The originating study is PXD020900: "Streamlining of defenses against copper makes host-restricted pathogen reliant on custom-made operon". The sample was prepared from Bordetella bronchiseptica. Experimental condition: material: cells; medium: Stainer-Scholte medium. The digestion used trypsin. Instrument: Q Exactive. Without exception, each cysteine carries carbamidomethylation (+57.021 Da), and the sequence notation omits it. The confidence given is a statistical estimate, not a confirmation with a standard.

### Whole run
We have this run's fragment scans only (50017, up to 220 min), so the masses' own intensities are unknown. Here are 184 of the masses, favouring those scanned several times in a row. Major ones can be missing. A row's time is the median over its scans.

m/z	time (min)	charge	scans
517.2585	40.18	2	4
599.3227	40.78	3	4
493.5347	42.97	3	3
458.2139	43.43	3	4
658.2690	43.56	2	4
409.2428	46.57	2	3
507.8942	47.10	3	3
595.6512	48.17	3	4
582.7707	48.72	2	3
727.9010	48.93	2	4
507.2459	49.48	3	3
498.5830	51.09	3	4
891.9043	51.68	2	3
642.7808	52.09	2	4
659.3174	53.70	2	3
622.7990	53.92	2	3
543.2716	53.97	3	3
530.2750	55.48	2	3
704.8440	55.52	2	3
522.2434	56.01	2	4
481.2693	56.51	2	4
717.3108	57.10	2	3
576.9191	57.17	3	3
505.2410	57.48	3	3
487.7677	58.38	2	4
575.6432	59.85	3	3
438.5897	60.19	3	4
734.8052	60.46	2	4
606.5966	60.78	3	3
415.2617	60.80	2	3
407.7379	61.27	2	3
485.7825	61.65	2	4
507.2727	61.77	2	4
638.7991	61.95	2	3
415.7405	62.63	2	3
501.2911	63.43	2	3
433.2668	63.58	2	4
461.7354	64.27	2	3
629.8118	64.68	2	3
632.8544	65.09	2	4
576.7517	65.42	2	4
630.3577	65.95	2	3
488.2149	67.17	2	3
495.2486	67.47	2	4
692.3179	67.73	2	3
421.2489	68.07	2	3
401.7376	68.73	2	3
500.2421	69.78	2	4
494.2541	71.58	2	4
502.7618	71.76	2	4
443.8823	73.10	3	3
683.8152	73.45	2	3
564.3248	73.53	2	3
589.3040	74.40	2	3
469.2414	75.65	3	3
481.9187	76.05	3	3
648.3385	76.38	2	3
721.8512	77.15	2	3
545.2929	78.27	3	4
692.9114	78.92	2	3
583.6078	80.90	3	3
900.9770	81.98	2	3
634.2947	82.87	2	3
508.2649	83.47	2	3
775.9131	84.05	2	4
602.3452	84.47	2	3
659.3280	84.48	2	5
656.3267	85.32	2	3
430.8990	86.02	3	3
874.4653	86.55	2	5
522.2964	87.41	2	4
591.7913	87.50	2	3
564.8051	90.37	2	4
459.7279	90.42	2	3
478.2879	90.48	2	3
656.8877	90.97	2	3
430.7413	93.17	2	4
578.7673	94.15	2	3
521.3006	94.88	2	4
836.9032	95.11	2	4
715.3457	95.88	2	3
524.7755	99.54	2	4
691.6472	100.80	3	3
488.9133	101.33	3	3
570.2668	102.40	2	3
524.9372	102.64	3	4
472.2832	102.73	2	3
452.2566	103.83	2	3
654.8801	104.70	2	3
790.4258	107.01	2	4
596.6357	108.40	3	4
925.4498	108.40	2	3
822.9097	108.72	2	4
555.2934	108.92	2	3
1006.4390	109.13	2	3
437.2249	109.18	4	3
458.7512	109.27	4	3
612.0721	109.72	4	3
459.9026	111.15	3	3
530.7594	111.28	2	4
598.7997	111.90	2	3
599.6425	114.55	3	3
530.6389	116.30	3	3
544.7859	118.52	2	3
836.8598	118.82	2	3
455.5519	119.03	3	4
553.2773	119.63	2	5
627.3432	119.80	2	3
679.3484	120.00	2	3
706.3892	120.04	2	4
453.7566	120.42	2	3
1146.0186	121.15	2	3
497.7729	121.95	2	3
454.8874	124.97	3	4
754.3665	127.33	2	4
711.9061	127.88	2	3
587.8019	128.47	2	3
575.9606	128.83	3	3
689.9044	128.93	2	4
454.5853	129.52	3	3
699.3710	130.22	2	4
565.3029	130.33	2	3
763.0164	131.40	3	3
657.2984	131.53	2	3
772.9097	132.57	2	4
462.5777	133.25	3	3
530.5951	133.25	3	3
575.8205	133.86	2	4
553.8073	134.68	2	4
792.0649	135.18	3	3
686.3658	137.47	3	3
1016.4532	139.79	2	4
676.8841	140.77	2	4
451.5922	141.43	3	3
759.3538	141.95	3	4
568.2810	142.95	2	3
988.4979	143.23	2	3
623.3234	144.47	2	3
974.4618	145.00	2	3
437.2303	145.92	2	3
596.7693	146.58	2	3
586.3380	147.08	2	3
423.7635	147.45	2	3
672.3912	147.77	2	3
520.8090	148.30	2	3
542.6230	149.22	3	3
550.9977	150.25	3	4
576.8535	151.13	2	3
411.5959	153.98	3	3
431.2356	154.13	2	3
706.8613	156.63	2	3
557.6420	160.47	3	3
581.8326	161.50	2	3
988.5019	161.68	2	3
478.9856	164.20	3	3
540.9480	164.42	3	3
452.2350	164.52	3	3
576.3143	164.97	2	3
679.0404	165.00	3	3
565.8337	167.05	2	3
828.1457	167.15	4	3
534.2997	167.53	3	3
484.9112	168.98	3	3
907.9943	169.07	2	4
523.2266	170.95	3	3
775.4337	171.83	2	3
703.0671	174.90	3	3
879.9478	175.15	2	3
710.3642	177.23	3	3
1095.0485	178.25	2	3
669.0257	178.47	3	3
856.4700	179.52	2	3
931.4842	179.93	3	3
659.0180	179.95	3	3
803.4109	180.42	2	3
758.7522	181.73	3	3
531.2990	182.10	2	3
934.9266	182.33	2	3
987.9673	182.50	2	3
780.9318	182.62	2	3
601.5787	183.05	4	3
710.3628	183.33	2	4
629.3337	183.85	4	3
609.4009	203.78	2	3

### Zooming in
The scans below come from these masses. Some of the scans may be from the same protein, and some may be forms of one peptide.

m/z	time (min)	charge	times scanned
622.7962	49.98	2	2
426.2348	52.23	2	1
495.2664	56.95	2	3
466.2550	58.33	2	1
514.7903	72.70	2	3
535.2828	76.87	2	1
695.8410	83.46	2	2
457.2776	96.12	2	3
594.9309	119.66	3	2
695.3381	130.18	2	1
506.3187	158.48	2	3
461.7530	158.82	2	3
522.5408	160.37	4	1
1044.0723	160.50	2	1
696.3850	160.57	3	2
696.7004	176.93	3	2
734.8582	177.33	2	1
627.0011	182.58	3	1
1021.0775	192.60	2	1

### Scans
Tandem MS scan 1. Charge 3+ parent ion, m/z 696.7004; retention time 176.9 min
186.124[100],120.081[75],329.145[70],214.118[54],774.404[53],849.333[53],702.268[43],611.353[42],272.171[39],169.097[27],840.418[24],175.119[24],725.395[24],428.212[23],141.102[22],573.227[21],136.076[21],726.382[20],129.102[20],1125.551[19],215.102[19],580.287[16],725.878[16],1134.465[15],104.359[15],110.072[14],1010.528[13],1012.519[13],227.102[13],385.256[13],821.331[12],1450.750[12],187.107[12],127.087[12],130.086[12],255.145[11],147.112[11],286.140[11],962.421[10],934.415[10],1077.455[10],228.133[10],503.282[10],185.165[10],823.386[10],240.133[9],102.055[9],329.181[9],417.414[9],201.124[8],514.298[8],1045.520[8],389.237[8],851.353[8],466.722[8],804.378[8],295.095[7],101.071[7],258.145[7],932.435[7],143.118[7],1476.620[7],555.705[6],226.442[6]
Marked peaks: 147.112 y1; 389.237 y3; 503.282 y4; 1012.519 y8; 1450.750 y13; 725.878 y13^2; 774.404 y14^2; 214.118 b2; 329.145 b3; 428.212 b4; 129.102 y1-H2O; 130.086 y1-NH3; 258.145 y2-H2O; 186.124 a2; 101.071 Imm-Q; 102.055 Imm-E; 110.072 Imm-H; 726.382 y13^2 M+1
Match: NVDVIPPGNGIMHQINLEK
Certainty: very high, 99%
Lower-ranked matches: n/a
Protein: aconitate hydratase (acnA, A0A0H3LSC0)

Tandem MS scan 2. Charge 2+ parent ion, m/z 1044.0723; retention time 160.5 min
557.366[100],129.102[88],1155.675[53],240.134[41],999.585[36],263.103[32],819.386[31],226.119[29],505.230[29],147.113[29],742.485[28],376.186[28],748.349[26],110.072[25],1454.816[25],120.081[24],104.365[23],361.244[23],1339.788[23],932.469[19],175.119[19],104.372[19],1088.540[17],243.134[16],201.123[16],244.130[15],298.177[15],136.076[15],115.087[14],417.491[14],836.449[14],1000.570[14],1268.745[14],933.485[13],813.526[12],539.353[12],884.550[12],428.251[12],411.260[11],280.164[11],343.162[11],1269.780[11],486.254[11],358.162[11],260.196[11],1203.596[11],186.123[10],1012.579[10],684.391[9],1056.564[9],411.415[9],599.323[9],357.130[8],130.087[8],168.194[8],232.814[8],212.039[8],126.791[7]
Marked peaks: 147.113 y1; 260.196 y2; 361.244 y3; 557.366 y5; 742.485 y7; 813.526 y8; 884.550 y9; 999.585 y10; 1155.675 y12; 1268.745 y13; 1339.788 y14; 1454.816 y15; 263.103 b2; 376.186 b3; 505.230 b4; 748.349 b6; 819.386 b7; 932.469 b8; 1203.596 b11; 129.102 y1-H2O; 130.087 y1-NH3; 539.353 y5-H2O; 186.123 int(GK); 201.123 int(VT); 243.134 int(IE); 244.130 int(KD); 280.164 int(PVT-H2O); 298.177 int(PVT); 343.162 int(GVDA); 358.162 int(DIE); 411.260 int(PVTL); 428.251 int(KDAL); 486.254 int(DIEK); 120.081 Imm-F
Match: FDIEKDALGVDAAGKPVTLK
Certainty: very high, 99%
Lower-ranked matches: n/a
Protein: aconitate hydratase (acnA, A0A0H3LSC0)

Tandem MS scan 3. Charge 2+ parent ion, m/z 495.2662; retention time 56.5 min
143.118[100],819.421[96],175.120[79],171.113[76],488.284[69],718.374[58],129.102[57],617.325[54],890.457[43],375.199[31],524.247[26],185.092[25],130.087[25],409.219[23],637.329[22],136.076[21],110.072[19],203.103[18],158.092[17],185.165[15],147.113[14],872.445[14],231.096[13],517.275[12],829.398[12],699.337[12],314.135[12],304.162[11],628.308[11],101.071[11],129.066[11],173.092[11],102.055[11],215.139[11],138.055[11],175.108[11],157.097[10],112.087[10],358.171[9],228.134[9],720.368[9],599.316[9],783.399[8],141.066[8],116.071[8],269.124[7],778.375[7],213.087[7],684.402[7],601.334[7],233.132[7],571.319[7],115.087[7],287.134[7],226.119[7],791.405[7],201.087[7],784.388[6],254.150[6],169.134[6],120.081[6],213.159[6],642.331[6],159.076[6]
Marked peaks: 175.120 y1; 304.162 y2; 375.199 y3; 488.284 y4; 617.325 y5; 718.374 y6; 819.421 y7; 890.457 y8; 171.113 b2; 158.092 y1-NH3; 287.134 y2-NH3; 358.171 y3-NH3; 599.316 y5-H2O; 872.445 y8-H2O; 254.150 b3-H2O; 143.118 a2; 173.092 int(AT); 175.108 int(TT-CO); 185.092 int(TT-H2O); 201.087 int(AE); 203.103 int(TT); 213.087 int(TE-H2O); 231.096 int(TE); 102.055 Imm-E; 112.087 Imm-R-NH3
Match: VATTELAER
Certainty: very high, 99%
Lower-ranked matches: n/a
Protein: aconitate hydratase (acnA, A0A0H3LSC0)
Probable co-eluting peptide: KAGADGQAM(ox)IDAYR, charge 3, m/z 494.90; its peaks: 409.219 y3; 524.247 y4; 628.308 b7; 637.329 y5; 699.337 b8

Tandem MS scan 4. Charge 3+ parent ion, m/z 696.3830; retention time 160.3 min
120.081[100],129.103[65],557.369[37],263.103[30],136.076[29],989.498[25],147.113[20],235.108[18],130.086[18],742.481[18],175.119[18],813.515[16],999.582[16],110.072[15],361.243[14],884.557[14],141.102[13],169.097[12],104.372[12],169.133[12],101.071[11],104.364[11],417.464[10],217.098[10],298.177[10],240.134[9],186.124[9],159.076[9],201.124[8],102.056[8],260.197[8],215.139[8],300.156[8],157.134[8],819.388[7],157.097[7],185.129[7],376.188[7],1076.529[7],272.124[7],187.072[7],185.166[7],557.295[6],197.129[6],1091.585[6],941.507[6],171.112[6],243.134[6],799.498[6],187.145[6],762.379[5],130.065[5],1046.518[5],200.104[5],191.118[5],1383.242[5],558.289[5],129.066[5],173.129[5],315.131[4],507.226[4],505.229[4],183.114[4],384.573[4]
Same neutral mass as scan 2, in a different charge state and at about the same time. Recurring here: scan 2's y1, y2, y3, y5, y7, y8, y9 and y10.
Marked peaks: 147.113 y1; 260.197 y2; 361.243 y3; 557.369 y5; 742.481 y7; 813.515 y8; 884.557 y9; 999.582 y10; 263.103 b2; 376.188 b3; 505.229 b4; 819.388 b7; 989.498 b9; 129.103 y1-H2O; 130.086 y1-NH3; 235.108 a2; 101.071 int(AG-CO); 129.066 int(AG); 157.097 int(GV); 157.134 int(AL-CO); 159.076 int(DA-CO); 169.133 int(PV-CO); 171.112 int(LG); 173.129 int(VT-CO); 183.114 int(VT-H2O); 185.129 int(AL); 186.124 int(GK); 187.072 int(DA); 187.145 int(TL-CO); 197.129 int(PV); 200.104 int(AAG); 201.124 int(VT); 215.139 int(TL); 243.134 int(IE); 272.124 int(GVD); 298.177 int(PVT); 300.156 int(DAL); 315.131 int(DAAG); 102.056 Imm-E; 120.081 Imm-F
Match: FDIEKDALGVDAAGKPVTLK
Certainty: very high, 99%
Lower-ranked matches: n/a
Protein: aconitate hydratase (acnA, A0A0H3LSC0)

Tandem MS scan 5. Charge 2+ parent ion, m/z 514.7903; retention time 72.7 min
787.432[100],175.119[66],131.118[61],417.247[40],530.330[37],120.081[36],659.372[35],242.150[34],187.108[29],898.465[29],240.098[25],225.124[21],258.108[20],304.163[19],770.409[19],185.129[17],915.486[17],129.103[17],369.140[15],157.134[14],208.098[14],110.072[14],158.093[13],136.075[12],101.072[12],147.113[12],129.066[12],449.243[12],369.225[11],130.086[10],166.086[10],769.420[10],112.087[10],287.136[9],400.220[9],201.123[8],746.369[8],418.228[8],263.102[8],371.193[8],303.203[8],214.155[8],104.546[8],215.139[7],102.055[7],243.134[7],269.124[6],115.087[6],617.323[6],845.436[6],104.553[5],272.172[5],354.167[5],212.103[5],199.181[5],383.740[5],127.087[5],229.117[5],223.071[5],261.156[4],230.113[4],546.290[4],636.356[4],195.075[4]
Marked peaks: 175.119 y1; 304.163 y2; 417.247 y3; 530.330 y4; 659.372 y5; 787.432 y6; 915.486 y7; 242.150 b2; 158.093 y1-NH3; 287.136 y2-NH3; 400.220 y3-NH3; 769.420 y6-H2O; 770.409 y6-NH3; 898.465 y7-NH3; 449.243 y7-H2O^2; 225.124 b2-NH3; 214.155 a2; 215.139 int(EI-CO); 230.113 int(QE-CO); 240.098 int(QE-H2O); 243.134 int(EI); 258.108 int(QE); 371.193 int(QEI); 101.072 Imm-Q; 102.055 Imm-E; 112.087 Imm-R-NH3
Match: IQQEIIER
Certainty: very high, 99%
Lower-ranked matches: n/a
Protein: aconitate hydratase (acnA, A0A0H3LSC0)

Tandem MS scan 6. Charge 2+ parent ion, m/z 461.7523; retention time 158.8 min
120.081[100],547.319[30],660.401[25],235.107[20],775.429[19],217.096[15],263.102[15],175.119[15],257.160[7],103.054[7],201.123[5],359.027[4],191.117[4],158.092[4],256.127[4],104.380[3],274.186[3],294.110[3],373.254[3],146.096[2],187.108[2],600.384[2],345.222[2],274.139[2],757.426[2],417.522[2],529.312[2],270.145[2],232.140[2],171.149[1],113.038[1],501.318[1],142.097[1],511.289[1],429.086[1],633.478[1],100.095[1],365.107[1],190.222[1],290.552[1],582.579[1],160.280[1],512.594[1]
Marked peaks: 175.119 y1; 274.186 y2; 373.254 y3; 547.319 y5; 660.401 y6; 775.429 y7; 263.102 b2; 158.092 y1-NH3; 257.160 y2-NH3; 529.312 y5-H2O; 235.107 a2; 187.108 int(SV); 201.123 int(LS); 256.127 int(SSV-H2O); 274.139 int(SSV); 120.081 Imm-F
Match: FDLSSVVR
Certainty: very high, 99%
Lower-ranked matches: n/a
Protein: aconitate hydratase (acnA, A0A0H3LSC0)

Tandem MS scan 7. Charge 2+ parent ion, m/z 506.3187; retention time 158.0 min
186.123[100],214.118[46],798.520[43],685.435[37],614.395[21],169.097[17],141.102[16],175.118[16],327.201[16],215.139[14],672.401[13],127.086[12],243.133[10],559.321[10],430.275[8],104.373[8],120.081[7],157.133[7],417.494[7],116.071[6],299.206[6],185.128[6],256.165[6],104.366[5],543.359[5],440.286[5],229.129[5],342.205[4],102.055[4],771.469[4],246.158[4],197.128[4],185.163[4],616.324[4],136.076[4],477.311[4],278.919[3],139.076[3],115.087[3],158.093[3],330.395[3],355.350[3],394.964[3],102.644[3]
Marked peaks: 175.118 y1; 246.158 y2; 543.359 y5; 614.395 y6; 685.435 y7; 798.520 y8; 214.118 b2; 327.201 b3; 158.093 y1-NH3; 229.129 y2-NH3; 186.123 a2; 299.206 a3; 157.133 int(IA-CO); 185.128 int(IA); 256.165 int(IAA)
Match: NVIAAALLAR
Certainty: very high, 98%
Lower-ranked matches: n/a
Protein: aconitate hydratase (acnA, A0A0H3LSC0)

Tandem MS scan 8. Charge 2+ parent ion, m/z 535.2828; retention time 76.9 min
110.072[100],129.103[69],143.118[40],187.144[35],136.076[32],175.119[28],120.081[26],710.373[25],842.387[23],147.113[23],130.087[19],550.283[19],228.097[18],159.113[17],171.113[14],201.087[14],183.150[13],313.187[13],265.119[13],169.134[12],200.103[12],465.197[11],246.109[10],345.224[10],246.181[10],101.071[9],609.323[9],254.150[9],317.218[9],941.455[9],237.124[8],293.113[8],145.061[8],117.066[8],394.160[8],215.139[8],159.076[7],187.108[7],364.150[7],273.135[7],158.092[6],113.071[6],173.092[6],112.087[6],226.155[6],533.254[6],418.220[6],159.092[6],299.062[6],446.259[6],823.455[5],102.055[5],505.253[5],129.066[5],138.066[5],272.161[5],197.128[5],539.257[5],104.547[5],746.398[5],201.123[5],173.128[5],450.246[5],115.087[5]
Marked peaks: 175.119 y1; 550.283 y4; 842.387 y6; 941.455 y7; 158.092 y1-NH3; 533.254 y4-NH3; 102.055 Imm-E; 112.087 Imm-R-NH3; 120.081 Imm-F; 136.076 Imm-Y
Match: KVYEPMFR
Certainty: moderate, 80%
Lower-ranked matches: n/a
Protein: aconitate hydratase (acnA, A0A0H3LSC0), if the peptide is right

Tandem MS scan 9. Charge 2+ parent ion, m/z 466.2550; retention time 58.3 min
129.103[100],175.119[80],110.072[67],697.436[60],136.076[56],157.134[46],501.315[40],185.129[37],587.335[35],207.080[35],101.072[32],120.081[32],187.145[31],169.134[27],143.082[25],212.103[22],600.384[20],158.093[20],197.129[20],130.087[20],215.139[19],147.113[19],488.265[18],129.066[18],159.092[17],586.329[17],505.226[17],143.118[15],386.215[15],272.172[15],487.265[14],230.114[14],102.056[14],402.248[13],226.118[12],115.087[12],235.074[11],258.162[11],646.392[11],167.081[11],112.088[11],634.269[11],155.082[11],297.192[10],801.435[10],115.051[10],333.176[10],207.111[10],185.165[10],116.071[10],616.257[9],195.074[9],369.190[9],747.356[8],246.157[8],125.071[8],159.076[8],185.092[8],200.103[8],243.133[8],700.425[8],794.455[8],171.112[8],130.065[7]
Marked peaks: 175.119 y1; 402.248 y3; 501.315 y4; 600.384 y5; 697.436 y6; 235.074 b2; 158.093 y1-NH3; 207.080 a2; 101.072 Imm-Q; 112.088 Imm-R-NH3
Match: M(ox)SPVVQVR
Certainty: very high, 99%
Lower-ranked matches: n/a
Protein: aconitate hydratase (acnA, A0A0H3LSC0)

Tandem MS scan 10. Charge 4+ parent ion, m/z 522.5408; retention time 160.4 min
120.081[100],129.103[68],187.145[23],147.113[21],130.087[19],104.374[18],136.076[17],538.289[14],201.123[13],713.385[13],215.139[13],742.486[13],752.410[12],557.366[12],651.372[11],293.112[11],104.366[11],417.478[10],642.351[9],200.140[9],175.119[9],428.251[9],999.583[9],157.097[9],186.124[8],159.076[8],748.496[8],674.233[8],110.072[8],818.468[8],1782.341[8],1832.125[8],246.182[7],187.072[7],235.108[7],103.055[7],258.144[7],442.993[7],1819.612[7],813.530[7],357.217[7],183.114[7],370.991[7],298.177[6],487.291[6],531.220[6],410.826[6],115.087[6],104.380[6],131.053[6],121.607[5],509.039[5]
The same neutral mass as scan 2, in a different charge state and at about the same time. The peaks in common include that scan's y1, y5, y7, y8 and y10.
Marked peaks: 147.113 y1; 557.366 y5; 742.486 y7; 813.530 y8; 999.583 y10; 129.103 y1-H2O; 130.087 y1-NH3; 235.108 a2; 298.177 int(PVT); 428.251 int(KDAL); 120.081 Imm-F
Match: FDIEKDALGVDAAGKPVTLK
Certainty: high, 90%
Lower-ranked matches: n/a
Protein: aconitate hydratase (acnA, A0A0H3LSC0)
Probable co-eluting peptide: GDLKEVAVTIYEVK, charge 3, m/z 521.96; its peaks: 246.182 y2; 538.289 y4; 642.351 b6; 651.372 y5; 713.385 b7

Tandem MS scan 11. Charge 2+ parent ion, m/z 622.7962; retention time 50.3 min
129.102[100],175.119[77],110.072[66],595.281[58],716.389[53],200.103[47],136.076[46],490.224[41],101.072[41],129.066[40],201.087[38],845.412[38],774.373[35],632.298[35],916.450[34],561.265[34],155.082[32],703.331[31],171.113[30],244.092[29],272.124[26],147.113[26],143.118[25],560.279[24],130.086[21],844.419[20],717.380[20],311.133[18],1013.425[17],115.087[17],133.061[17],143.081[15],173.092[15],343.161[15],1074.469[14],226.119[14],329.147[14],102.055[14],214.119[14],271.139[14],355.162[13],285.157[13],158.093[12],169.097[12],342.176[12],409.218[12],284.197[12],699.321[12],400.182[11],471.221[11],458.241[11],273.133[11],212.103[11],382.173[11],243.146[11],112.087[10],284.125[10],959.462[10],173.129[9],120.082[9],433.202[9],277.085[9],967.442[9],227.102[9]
Marked peaks: 147.113 y1; 433.202 y4; 490.224 y5; 561.265 y6; 632.298 y7; 703.331 y8; 774.373 y9; 845.412 y10; 916.450 y11; 129.066 b2; 200.103 b3; 329.147 b4; 400.182 b5; 471.221 b6; 129.102 y1-H2O; 130.086 y1-NH3; 343.161 y8-H2O^2; 311.133 b4-H2O; 382.173 b5-H2O; 595.281 b8-H2O; 101.072 a2; 214.119 int(AAA); 271.139 int(AAAG); 272.124 int(AAE); 285.157 int(AAAA); 102.055 Imm-E
Match: GAAEAAAAAAGGNDK
Certainty: very high, 99%
Lower-ranked matches: n/a
Protein: Type II and III secretion system protein (L490_1608, A0ABR4RDL7)

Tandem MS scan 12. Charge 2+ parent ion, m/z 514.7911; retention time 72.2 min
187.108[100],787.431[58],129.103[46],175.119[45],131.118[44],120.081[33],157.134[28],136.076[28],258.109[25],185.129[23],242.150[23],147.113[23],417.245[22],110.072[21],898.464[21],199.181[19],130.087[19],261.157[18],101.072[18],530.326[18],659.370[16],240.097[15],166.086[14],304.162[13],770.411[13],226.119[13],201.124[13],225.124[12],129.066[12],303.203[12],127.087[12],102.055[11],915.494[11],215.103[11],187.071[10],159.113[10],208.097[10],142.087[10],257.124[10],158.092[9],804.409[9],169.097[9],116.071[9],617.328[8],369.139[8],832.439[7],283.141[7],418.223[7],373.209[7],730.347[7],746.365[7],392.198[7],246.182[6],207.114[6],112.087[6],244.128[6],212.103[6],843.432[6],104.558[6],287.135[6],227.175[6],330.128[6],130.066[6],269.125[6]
Same precursor as scan 5. Shared peaks include scan 5's b2, y1, y2, y3, y4, y5, y6 and y7.
Marked peaks: 175.119 y1; 304.162 y2; 417.245 y3; 530.326 y4; 659.370 y5; 787.431 y6; 915.494 y7; 242.150 b2; 158.092 y1-NH3; 287.135 y2-NH3; 770.411 y6-NH3; 898.464 y7-NH3; 225.124 b2-NH3; 101.072 Imm-Q; 102.055 Imm-E; 112.087 Imm-R-NH3
Match: IQQEIIER
Certainty: very high, 99%
Lower-ranked matches: n/a
Protein: aconitate hydratase (acnA, A0A0H3LSC0)

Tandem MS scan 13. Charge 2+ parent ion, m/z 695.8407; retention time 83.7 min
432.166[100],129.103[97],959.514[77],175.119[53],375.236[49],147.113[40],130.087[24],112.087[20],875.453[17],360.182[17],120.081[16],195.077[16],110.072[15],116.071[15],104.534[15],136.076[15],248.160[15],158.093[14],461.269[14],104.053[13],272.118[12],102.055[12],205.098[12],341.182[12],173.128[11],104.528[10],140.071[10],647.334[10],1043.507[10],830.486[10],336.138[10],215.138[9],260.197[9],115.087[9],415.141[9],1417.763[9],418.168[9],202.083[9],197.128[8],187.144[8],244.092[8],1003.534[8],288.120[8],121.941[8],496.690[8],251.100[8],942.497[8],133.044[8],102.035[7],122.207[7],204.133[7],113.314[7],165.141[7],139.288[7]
Marked peaks: 175.119 y1; 375.236 y3; 959.514 y9; 432.166 b3; 158.093 y1-NH3; 942.497 y9-NH3; 415.141 b3-NH3; 112.087 Imm-R-NH3; 133.044 Imm-C(cam)
Match: RCDPATLSDSLR
Certainty: high, 90%
Lower-ranked matches: n/a
Protein: aconitate hydratase (acnA, A0A0H3LSC0)

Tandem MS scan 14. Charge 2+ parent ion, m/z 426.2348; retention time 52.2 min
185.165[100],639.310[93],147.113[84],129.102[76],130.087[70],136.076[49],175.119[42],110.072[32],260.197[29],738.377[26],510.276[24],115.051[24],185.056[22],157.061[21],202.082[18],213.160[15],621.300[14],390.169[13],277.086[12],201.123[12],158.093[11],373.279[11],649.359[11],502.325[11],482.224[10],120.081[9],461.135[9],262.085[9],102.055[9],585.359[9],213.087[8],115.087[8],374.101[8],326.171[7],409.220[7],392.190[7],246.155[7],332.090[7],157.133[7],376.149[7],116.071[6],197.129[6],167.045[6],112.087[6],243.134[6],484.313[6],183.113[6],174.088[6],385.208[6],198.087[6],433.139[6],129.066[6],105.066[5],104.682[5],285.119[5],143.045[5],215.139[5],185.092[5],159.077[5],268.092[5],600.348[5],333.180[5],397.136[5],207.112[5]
Marked peaks: 175.119 y1; 246.155 y2; 409.220 y3; 639.310 y5; 738.377 y6; 213.160 b2; 158.093 y1-NH3; 392.190 y3-NH3; 621.300 y5-H2O; 185.165 a2; 102.055 Imm-E; 112.087 Imm-R-NH3; 136.076 Imm-Y
Match: LVETYAR
Certainty: very high, 99%
Lower-ranked matches: n/a
Protein: aconitate hydratase (acnA, A0A0H3LSC0)

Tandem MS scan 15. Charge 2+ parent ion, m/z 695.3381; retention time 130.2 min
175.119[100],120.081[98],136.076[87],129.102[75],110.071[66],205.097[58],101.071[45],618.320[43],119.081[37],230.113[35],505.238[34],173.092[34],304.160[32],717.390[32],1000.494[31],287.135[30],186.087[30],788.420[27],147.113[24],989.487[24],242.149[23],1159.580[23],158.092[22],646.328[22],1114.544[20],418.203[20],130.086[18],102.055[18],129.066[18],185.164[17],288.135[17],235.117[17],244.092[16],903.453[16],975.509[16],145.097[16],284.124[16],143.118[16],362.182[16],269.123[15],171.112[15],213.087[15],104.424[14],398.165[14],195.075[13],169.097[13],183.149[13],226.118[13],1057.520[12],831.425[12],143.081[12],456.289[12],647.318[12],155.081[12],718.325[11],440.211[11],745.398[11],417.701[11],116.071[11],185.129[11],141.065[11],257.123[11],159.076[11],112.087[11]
Marked peaks: 175.119 y1; 418.203 y4; 505.238 y5; 618.320 y6; 717.390 y7; 788.420 y8; 903.453 y9; 1000.494 y10; 1057.520 y11; 1114.544 y12; 205.097 b2; 158.092 y1-NH3; 186.087 int(GAG); 244.092 int(GAD); 284.124 int(PDA); 112.087 Imm-R-NH3; 120.081 Imm-F
Match: FGAGGPDAVLSGADR
Certainty: very high, 99%
Lower-ranked matches: n/a
Protein: Succinyl-CoA ligase-like flavodoxin domain protein (L490_4192, A0ABR4RIW4)

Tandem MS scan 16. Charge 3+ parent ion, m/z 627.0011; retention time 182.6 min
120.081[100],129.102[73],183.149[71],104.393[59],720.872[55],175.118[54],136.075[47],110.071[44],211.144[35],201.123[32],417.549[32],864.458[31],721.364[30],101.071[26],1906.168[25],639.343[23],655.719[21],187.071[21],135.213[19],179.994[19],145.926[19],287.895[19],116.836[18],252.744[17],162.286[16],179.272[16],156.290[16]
Marked peaks: 175.118 y1; 639.343 y5; 864.458 y7; 720.872 y11^2; 201.123 a2; 101.071 Imm-Q; 136.075 Imm-Y
Match: IDPLYAWRPQSTYIR
Certainty: high, 90%
Lower-ranked matches: n/a
Protein: aconitate hydratase (acnA, A0A0H3LSC0)

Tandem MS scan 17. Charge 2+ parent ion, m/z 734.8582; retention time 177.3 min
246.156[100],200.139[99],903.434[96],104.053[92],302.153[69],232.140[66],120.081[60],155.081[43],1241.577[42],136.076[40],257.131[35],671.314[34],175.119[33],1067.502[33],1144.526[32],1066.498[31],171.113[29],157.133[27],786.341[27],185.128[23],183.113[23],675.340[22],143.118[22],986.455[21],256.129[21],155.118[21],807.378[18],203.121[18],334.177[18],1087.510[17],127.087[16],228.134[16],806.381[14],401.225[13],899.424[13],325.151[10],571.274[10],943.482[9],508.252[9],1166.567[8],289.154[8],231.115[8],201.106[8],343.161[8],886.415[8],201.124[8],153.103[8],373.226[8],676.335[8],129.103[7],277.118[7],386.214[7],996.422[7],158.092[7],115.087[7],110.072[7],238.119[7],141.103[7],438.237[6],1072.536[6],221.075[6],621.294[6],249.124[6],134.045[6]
Marked peaks: 175.119 y1; 246.156 y2; 508.252 y4; 671.314 y5; 786.341 y6; 899.424 y7; 986.455 y8; 1087.510 y9; 1144.526 y10; 1241.577 y11; 621.294 y11^2; 228.134 b2; 158.092 y1-NH3; 200.139 a2; 238.119 int(PGT-H2O); 256.129 int(PGT); 343.161 int(PGTS); 571.274 int(PGTSLD); 120.081 Imm-F; 136.076 Imm-Y
Match: NLPGTSLDYFDAR
Certainty: very high, 99%
Lower-ranked matches: n/a
Protein: aconitate hydratase (acnA, A0A0H3LSC0)

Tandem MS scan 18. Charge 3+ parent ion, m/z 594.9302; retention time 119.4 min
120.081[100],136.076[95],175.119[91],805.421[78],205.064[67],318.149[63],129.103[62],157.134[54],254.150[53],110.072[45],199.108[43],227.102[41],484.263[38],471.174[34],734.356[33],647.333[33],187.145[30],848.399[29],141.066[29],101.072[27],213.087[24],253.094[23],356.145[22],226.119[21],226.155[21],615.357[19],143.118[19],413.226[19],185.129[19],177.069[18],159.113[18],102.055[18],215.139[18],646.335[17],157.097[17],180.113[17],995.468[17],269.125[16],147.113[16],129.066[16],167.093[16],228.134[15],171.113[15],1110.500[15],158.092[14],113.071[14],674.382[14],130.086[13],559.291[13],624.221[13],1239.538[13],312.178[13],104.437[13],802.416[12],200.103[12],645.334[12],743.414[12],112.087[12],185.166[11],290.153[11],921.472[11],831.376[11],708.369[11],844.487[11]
Marked peaks: 175.119 y1; 312.178 y2; 413.226 y3; 484.263 y4; 647.333 y5; 734.356 y6; 848.399 y7; 995.468 y8; 1110.500 y9; 1239.538 y10; 205.064 b2; 318.149 b3; 158.092 y1-NH3; 831.376 y7-NH3; 141.066 b2-CH4SO; 254.150 b3-CH4SO; 177.069 a2; 290.153 a3; 143.118 int(GL-CO); 171.113 int(GL); 199.108 int(PE-CO); 227.102 int(PE); 356.145 int(PEE); 471.174 int(PEED); 102.055 Imm-E; 110.072 Imm-H; 112.087 Imm-R-NH3; 120.081 Imm-F; 136.076 Imm-Y
Match: M(ox)GLPEEDFNSYATHR
Certainty: very high, 99%
Lower-ranked matches: n/a
Protein: aconitate hydratase (acnA, A0A0H3LSC0)

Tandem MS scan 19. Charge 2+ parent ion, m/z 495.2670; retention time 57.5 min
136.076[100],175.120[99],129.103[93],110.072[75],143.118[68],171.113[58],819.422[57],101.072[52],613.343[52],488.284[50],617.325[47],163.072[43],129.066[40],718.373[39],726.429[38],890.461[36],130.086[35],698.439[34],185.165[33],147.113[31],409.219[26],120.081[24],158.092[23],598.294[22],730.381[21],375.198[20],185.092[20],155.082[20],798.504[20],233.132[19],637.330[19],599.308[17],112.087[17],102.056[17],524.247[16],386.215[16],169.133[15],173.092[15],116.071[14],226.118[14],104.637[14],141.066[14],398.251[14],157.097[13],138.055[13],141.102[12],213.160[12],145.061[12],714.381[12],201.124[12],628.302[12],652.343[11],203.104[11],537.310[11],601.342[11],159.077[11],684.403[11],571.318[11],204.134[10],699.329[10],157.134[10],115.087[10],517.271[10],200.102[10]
The same precursor as scan 3. Shared peaks include that scan's b2, y1, y3, y4, y5, y6, y7 and y8.
Marked peaks: 175.120 y1; 375.198 y3; 488.284 y4; 617.325 y5; 718.373 y6; 819.422 y7; 890.461 y8; 171.113 b2; 158.092 y1-NH3; 599.308 y5-H2O; 143.118 a2; 102.056 Imm-E; 112.087 Imm-R-NH3
Match: VATTELAER
Certainty: very high, 99%
Lower-ranked matches: n/a
Protein: aconitate hydratase (acnA, A0A0H3LSC0)

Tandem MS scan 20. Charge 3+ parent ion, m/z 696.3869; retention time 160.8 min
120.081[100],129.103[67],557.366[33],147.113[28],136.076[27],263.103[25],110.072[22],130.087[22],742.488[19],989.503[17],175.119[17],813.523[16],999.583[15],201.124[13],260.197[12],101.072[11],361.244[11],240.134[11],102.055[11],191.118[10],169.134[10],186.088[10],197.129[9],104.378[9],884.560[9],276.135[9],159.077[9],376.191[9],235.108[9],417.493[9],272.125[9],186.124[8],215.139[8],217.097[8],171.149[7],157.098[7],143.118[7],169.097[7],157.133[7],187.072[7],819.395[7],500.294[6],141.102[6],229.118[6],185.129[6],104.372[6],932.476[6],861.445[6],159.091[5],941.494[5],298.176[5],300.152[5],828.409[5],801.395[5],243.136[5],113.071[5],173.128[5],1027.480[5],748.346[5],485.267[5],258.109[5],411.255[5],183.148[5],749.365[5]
The same neutral mass as scan 10, in a different charge state and at about the same time. The peaks in common include scan 10's y1, y5, y7, y8 and y10.
Marked peaks: 147.113 y1; 260.197 y2; 361.244 y3; 557.366 y5; 742.488 y7; 813.523 y8; 884.560 y9; 999.583 y10; 500.294 y10^2; 263.103 b2; 376.191 b3; 748.346 b6; 819.395 b7; 932.476 b8; 989.503 b9; 129.103 y1-H2O; 130.087 y1-NH3; 235.108 a2; 157.098 int(GV); 157.133 int(AL-CO); 159.077 int(DA-CO); 169.134 int(PV-CO); 173.128 int(VT-CO); 185.129 int(AL); 186.124 int(GK); 187.072 int(DA); 197.129 int(PV); 201.124 int(VT); 215.139 int(TL); 229.118 int(DI); 243.136 int(IE); 258.109 int(DAA); 272.125 int(GVD); 298.176 int(PVT); 102.055 Imm-E; 120.081 Imm-F
Match: FDIEKDALGVDAAGKPVTLK
Certainty: very high, 99%
Lower-ranked matches: n/a
Protein: aconitate hydratase (acnA, A0A0H3LSC0)

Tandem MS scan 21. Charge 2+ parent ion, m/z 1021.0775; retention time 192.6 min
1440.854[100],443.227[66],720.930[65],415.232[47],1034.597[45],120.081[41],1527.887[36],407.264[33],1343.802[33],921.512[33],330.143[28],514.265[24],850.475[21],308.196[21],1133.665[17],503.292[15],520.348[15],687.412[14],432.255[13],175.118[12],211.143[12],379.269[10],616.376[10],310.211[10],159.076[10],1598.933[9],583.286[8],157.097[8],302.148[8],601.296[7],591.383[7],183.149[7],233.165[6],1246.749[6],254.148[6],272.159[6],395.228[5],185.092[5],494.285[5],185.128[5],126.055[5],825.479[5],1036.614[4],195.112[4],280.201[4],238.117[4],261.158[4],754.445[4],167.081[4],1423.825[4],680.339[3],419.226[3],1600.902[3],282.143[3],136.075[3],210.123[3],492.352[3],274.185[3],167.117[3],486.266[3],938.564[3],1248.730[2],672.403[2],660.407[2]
Marked peaks: 175.118 y1; 274.185 y2; 432.255 y4; 503.292 y5; 616.376 y6; 687.412 y7; 850.475 y8; 921.512 y9; 1034.597 y10; 1133.665 y11; 1246.749 y12; 1343.802 y13; 672.403 y13^2; 1440.854 y14; 720.930 y14^2; 1527.887 y15; 1598.933 y16; 330.143 b3; 443.227 b4; 514.265 b5; 601.296 b6; 415.232 y4-NH3; 486.266 y5-NH3; 1423.825 y14-NH3; 583.286 b6-H2O; 680.339 b7-H2O; 302.148 a3; 157.097 int(SP-CO); 159.076 int(AS); 167.081 int(SP-H2O); 167.117 int(PP-CO); 183.149 int(PL-CO); 185.092 int(SP); 185.128 int(LA); 195.112 int(PP); 211.143 int(PL); 233.165 int(FL-CO); 254.148 int(LAS-H2O); 261.158 int(FL); 272.159 int(LAS); 282.143 int(SPP); 308.196 int(PPL); 310.211 int(PLV); 395.228 int(SPPL); 407.264 int(PPLV); 419.226 int(FLAS); 520.348 int(PPLVI); 591.383 int(PPLVIA); 120.081 Imm-F; 136.075 Imm-Y
Match: (pyro)-QAFLASPPLVIAYAIAGTVR
Certainty: very high, 99%
Lower-ranked matches: n/a
Protein: aconitate hydratase (acnA, A0A0H3LSC0)

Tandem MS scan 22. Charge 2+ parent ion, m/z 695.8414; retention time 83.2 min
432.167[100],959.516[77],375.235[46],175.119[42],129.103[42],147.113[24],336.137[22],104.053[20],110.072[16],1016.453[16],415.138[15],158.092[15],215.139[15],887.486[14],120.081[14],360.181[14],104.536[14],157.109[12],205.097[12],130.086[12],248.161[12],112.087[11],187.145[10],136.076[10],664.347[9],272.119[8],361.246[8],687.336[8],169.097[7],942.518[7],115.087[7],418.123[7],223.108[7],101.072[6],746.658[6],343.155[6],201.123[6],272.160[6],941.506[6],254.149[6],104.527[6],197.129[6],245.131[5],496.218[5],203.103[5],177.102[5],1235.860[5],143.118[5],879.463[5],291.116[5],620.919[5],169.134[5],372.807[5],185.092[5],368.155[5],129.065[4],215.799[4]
The same precursor as scan 13. Shared peaks include scan 13's b3, y1, y3 and y9.
Marked peaks: 175.119 y1; 375.235 y3; 959.516 y9; 432.167 b3; 1016.453 b9; 157.109 y1-H2O; 158.092 y1-NH3; 941.506 y9-H2O; 415.138 b3-NH3; 169.097 int(PA); 187.145 int(TL-CO); 197.129 int(TL-H2O); 201.123 int(LS); 215.139 int(TL); 112.087 Imm-R-NH3
Match: RCDPATLSDSLR
Certainty: high, 90%
Lower-ranked matches: n/a
Protein: aconitate hydratase (acnA, A0A0H3LSC0)

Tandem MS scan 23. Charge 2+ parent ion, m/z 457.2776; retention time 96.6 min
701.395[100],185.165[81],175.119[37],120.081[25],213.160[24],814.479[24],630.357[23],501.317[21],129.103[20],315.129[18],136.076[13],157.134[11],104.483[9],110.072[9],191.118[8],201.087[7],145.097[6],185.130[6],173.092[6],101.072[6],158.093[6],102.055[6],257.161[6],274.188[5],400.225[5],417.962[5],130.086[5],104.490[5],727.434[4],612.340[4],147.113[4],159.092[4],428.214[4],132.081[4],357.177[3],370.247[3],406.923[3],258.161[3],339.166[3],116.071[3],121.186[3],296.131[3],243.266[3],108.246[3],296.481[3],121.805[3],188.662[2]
Marked peaks: 175.119 y1; 274.188 y2; 501.317 y4; 630.357 y5; 701.395 y6; 814.479 y7; 213.160 b2; 158.093 y1-NH3; 257.161 y2-NH3; 370.247 y3-NH3; 185.165 a2; 157.134 int(LA-CO); 173.092 int(AE-CO); 185.130 int(LA); 201.087 int(AE); 315.129 int(AEN); 339.166 int(ENL-H2O); 357.177 int(ENL); 428.214 int(LAEN); 102.055 Imm-E
Match: VLAENLVR
Certainty: very high, 99%
Lower-ranked matches: n/a
Protein: aconitate hydratase (acnA, A0A0H3LSC0)

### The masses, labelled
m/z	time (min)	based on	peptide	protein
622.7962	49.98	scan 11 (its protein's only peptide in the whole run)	GAAEAAAAAAGGNDK	Type II and III secretion system protein (A0ABR4RDL7) (rests on one peptide)
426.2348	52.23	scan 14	LVETYAR	acnA
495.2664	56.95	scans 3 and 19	VATTELAER	acnA
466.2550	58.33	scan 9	M(ox)SPVVQVR	acnA
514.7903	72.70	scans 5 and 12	IQQEIIER	acnA
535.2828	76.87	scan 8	KVYEPMFR (uncertain)	acnA, if the peptide is right
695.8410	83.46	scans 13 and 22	RCDPATLSDSLR	acnA
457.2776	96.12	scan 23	VLAENLVR	acnA
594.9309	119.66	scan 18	M(ox)GLPEEDFNSYATHR	acnA
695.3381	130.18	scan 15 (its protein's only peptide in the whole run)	FGAGGPDAVLSGADR	Succinyl-CoA ligase-like flavodoxin domain protein (A0ABR4RIW4) (rests on one peptide)
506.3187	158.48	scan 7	NVIAAALLAR	acnA
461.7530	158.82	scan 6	FDLSSVVR	acnA
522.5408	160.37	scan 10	FDIEKDALGVDAAGKPVTLK	acnA
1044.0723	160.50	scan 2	FDIEKDALGVDAAGKPVTLK	acnA
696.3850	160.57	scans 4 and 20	FDIEKDALGVDAAGKPVTLK	acnA
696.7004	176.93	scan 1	NVDVIPPGNGIMHQINLEK	acnA
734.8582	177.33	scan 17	NLPGTSLDYFDAR	acnA
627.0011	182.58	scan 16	IDPLYAWRPQSTYIR	acnA
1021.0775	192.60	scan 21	(pyro)-QAFLASPPLVIAYAIAGTVR	acnA

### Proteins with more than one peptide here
- Scans 1, 2, 3, 4, 5, 6, 7, 9, 10, 12, 13, 14, 16, 17, 18, 19, 20, 21, 22 and 23: 14 peptides of aconitate hydratase (acnA, A0A0H3LSC0). These scans cover residues 41-53, 73-92, 194-220, 360-366, 386-393, 405-413, 447-456, 519-526, 550-589, 629-643 and 695-709 of its 897 residues. Scan 8 may belong here too.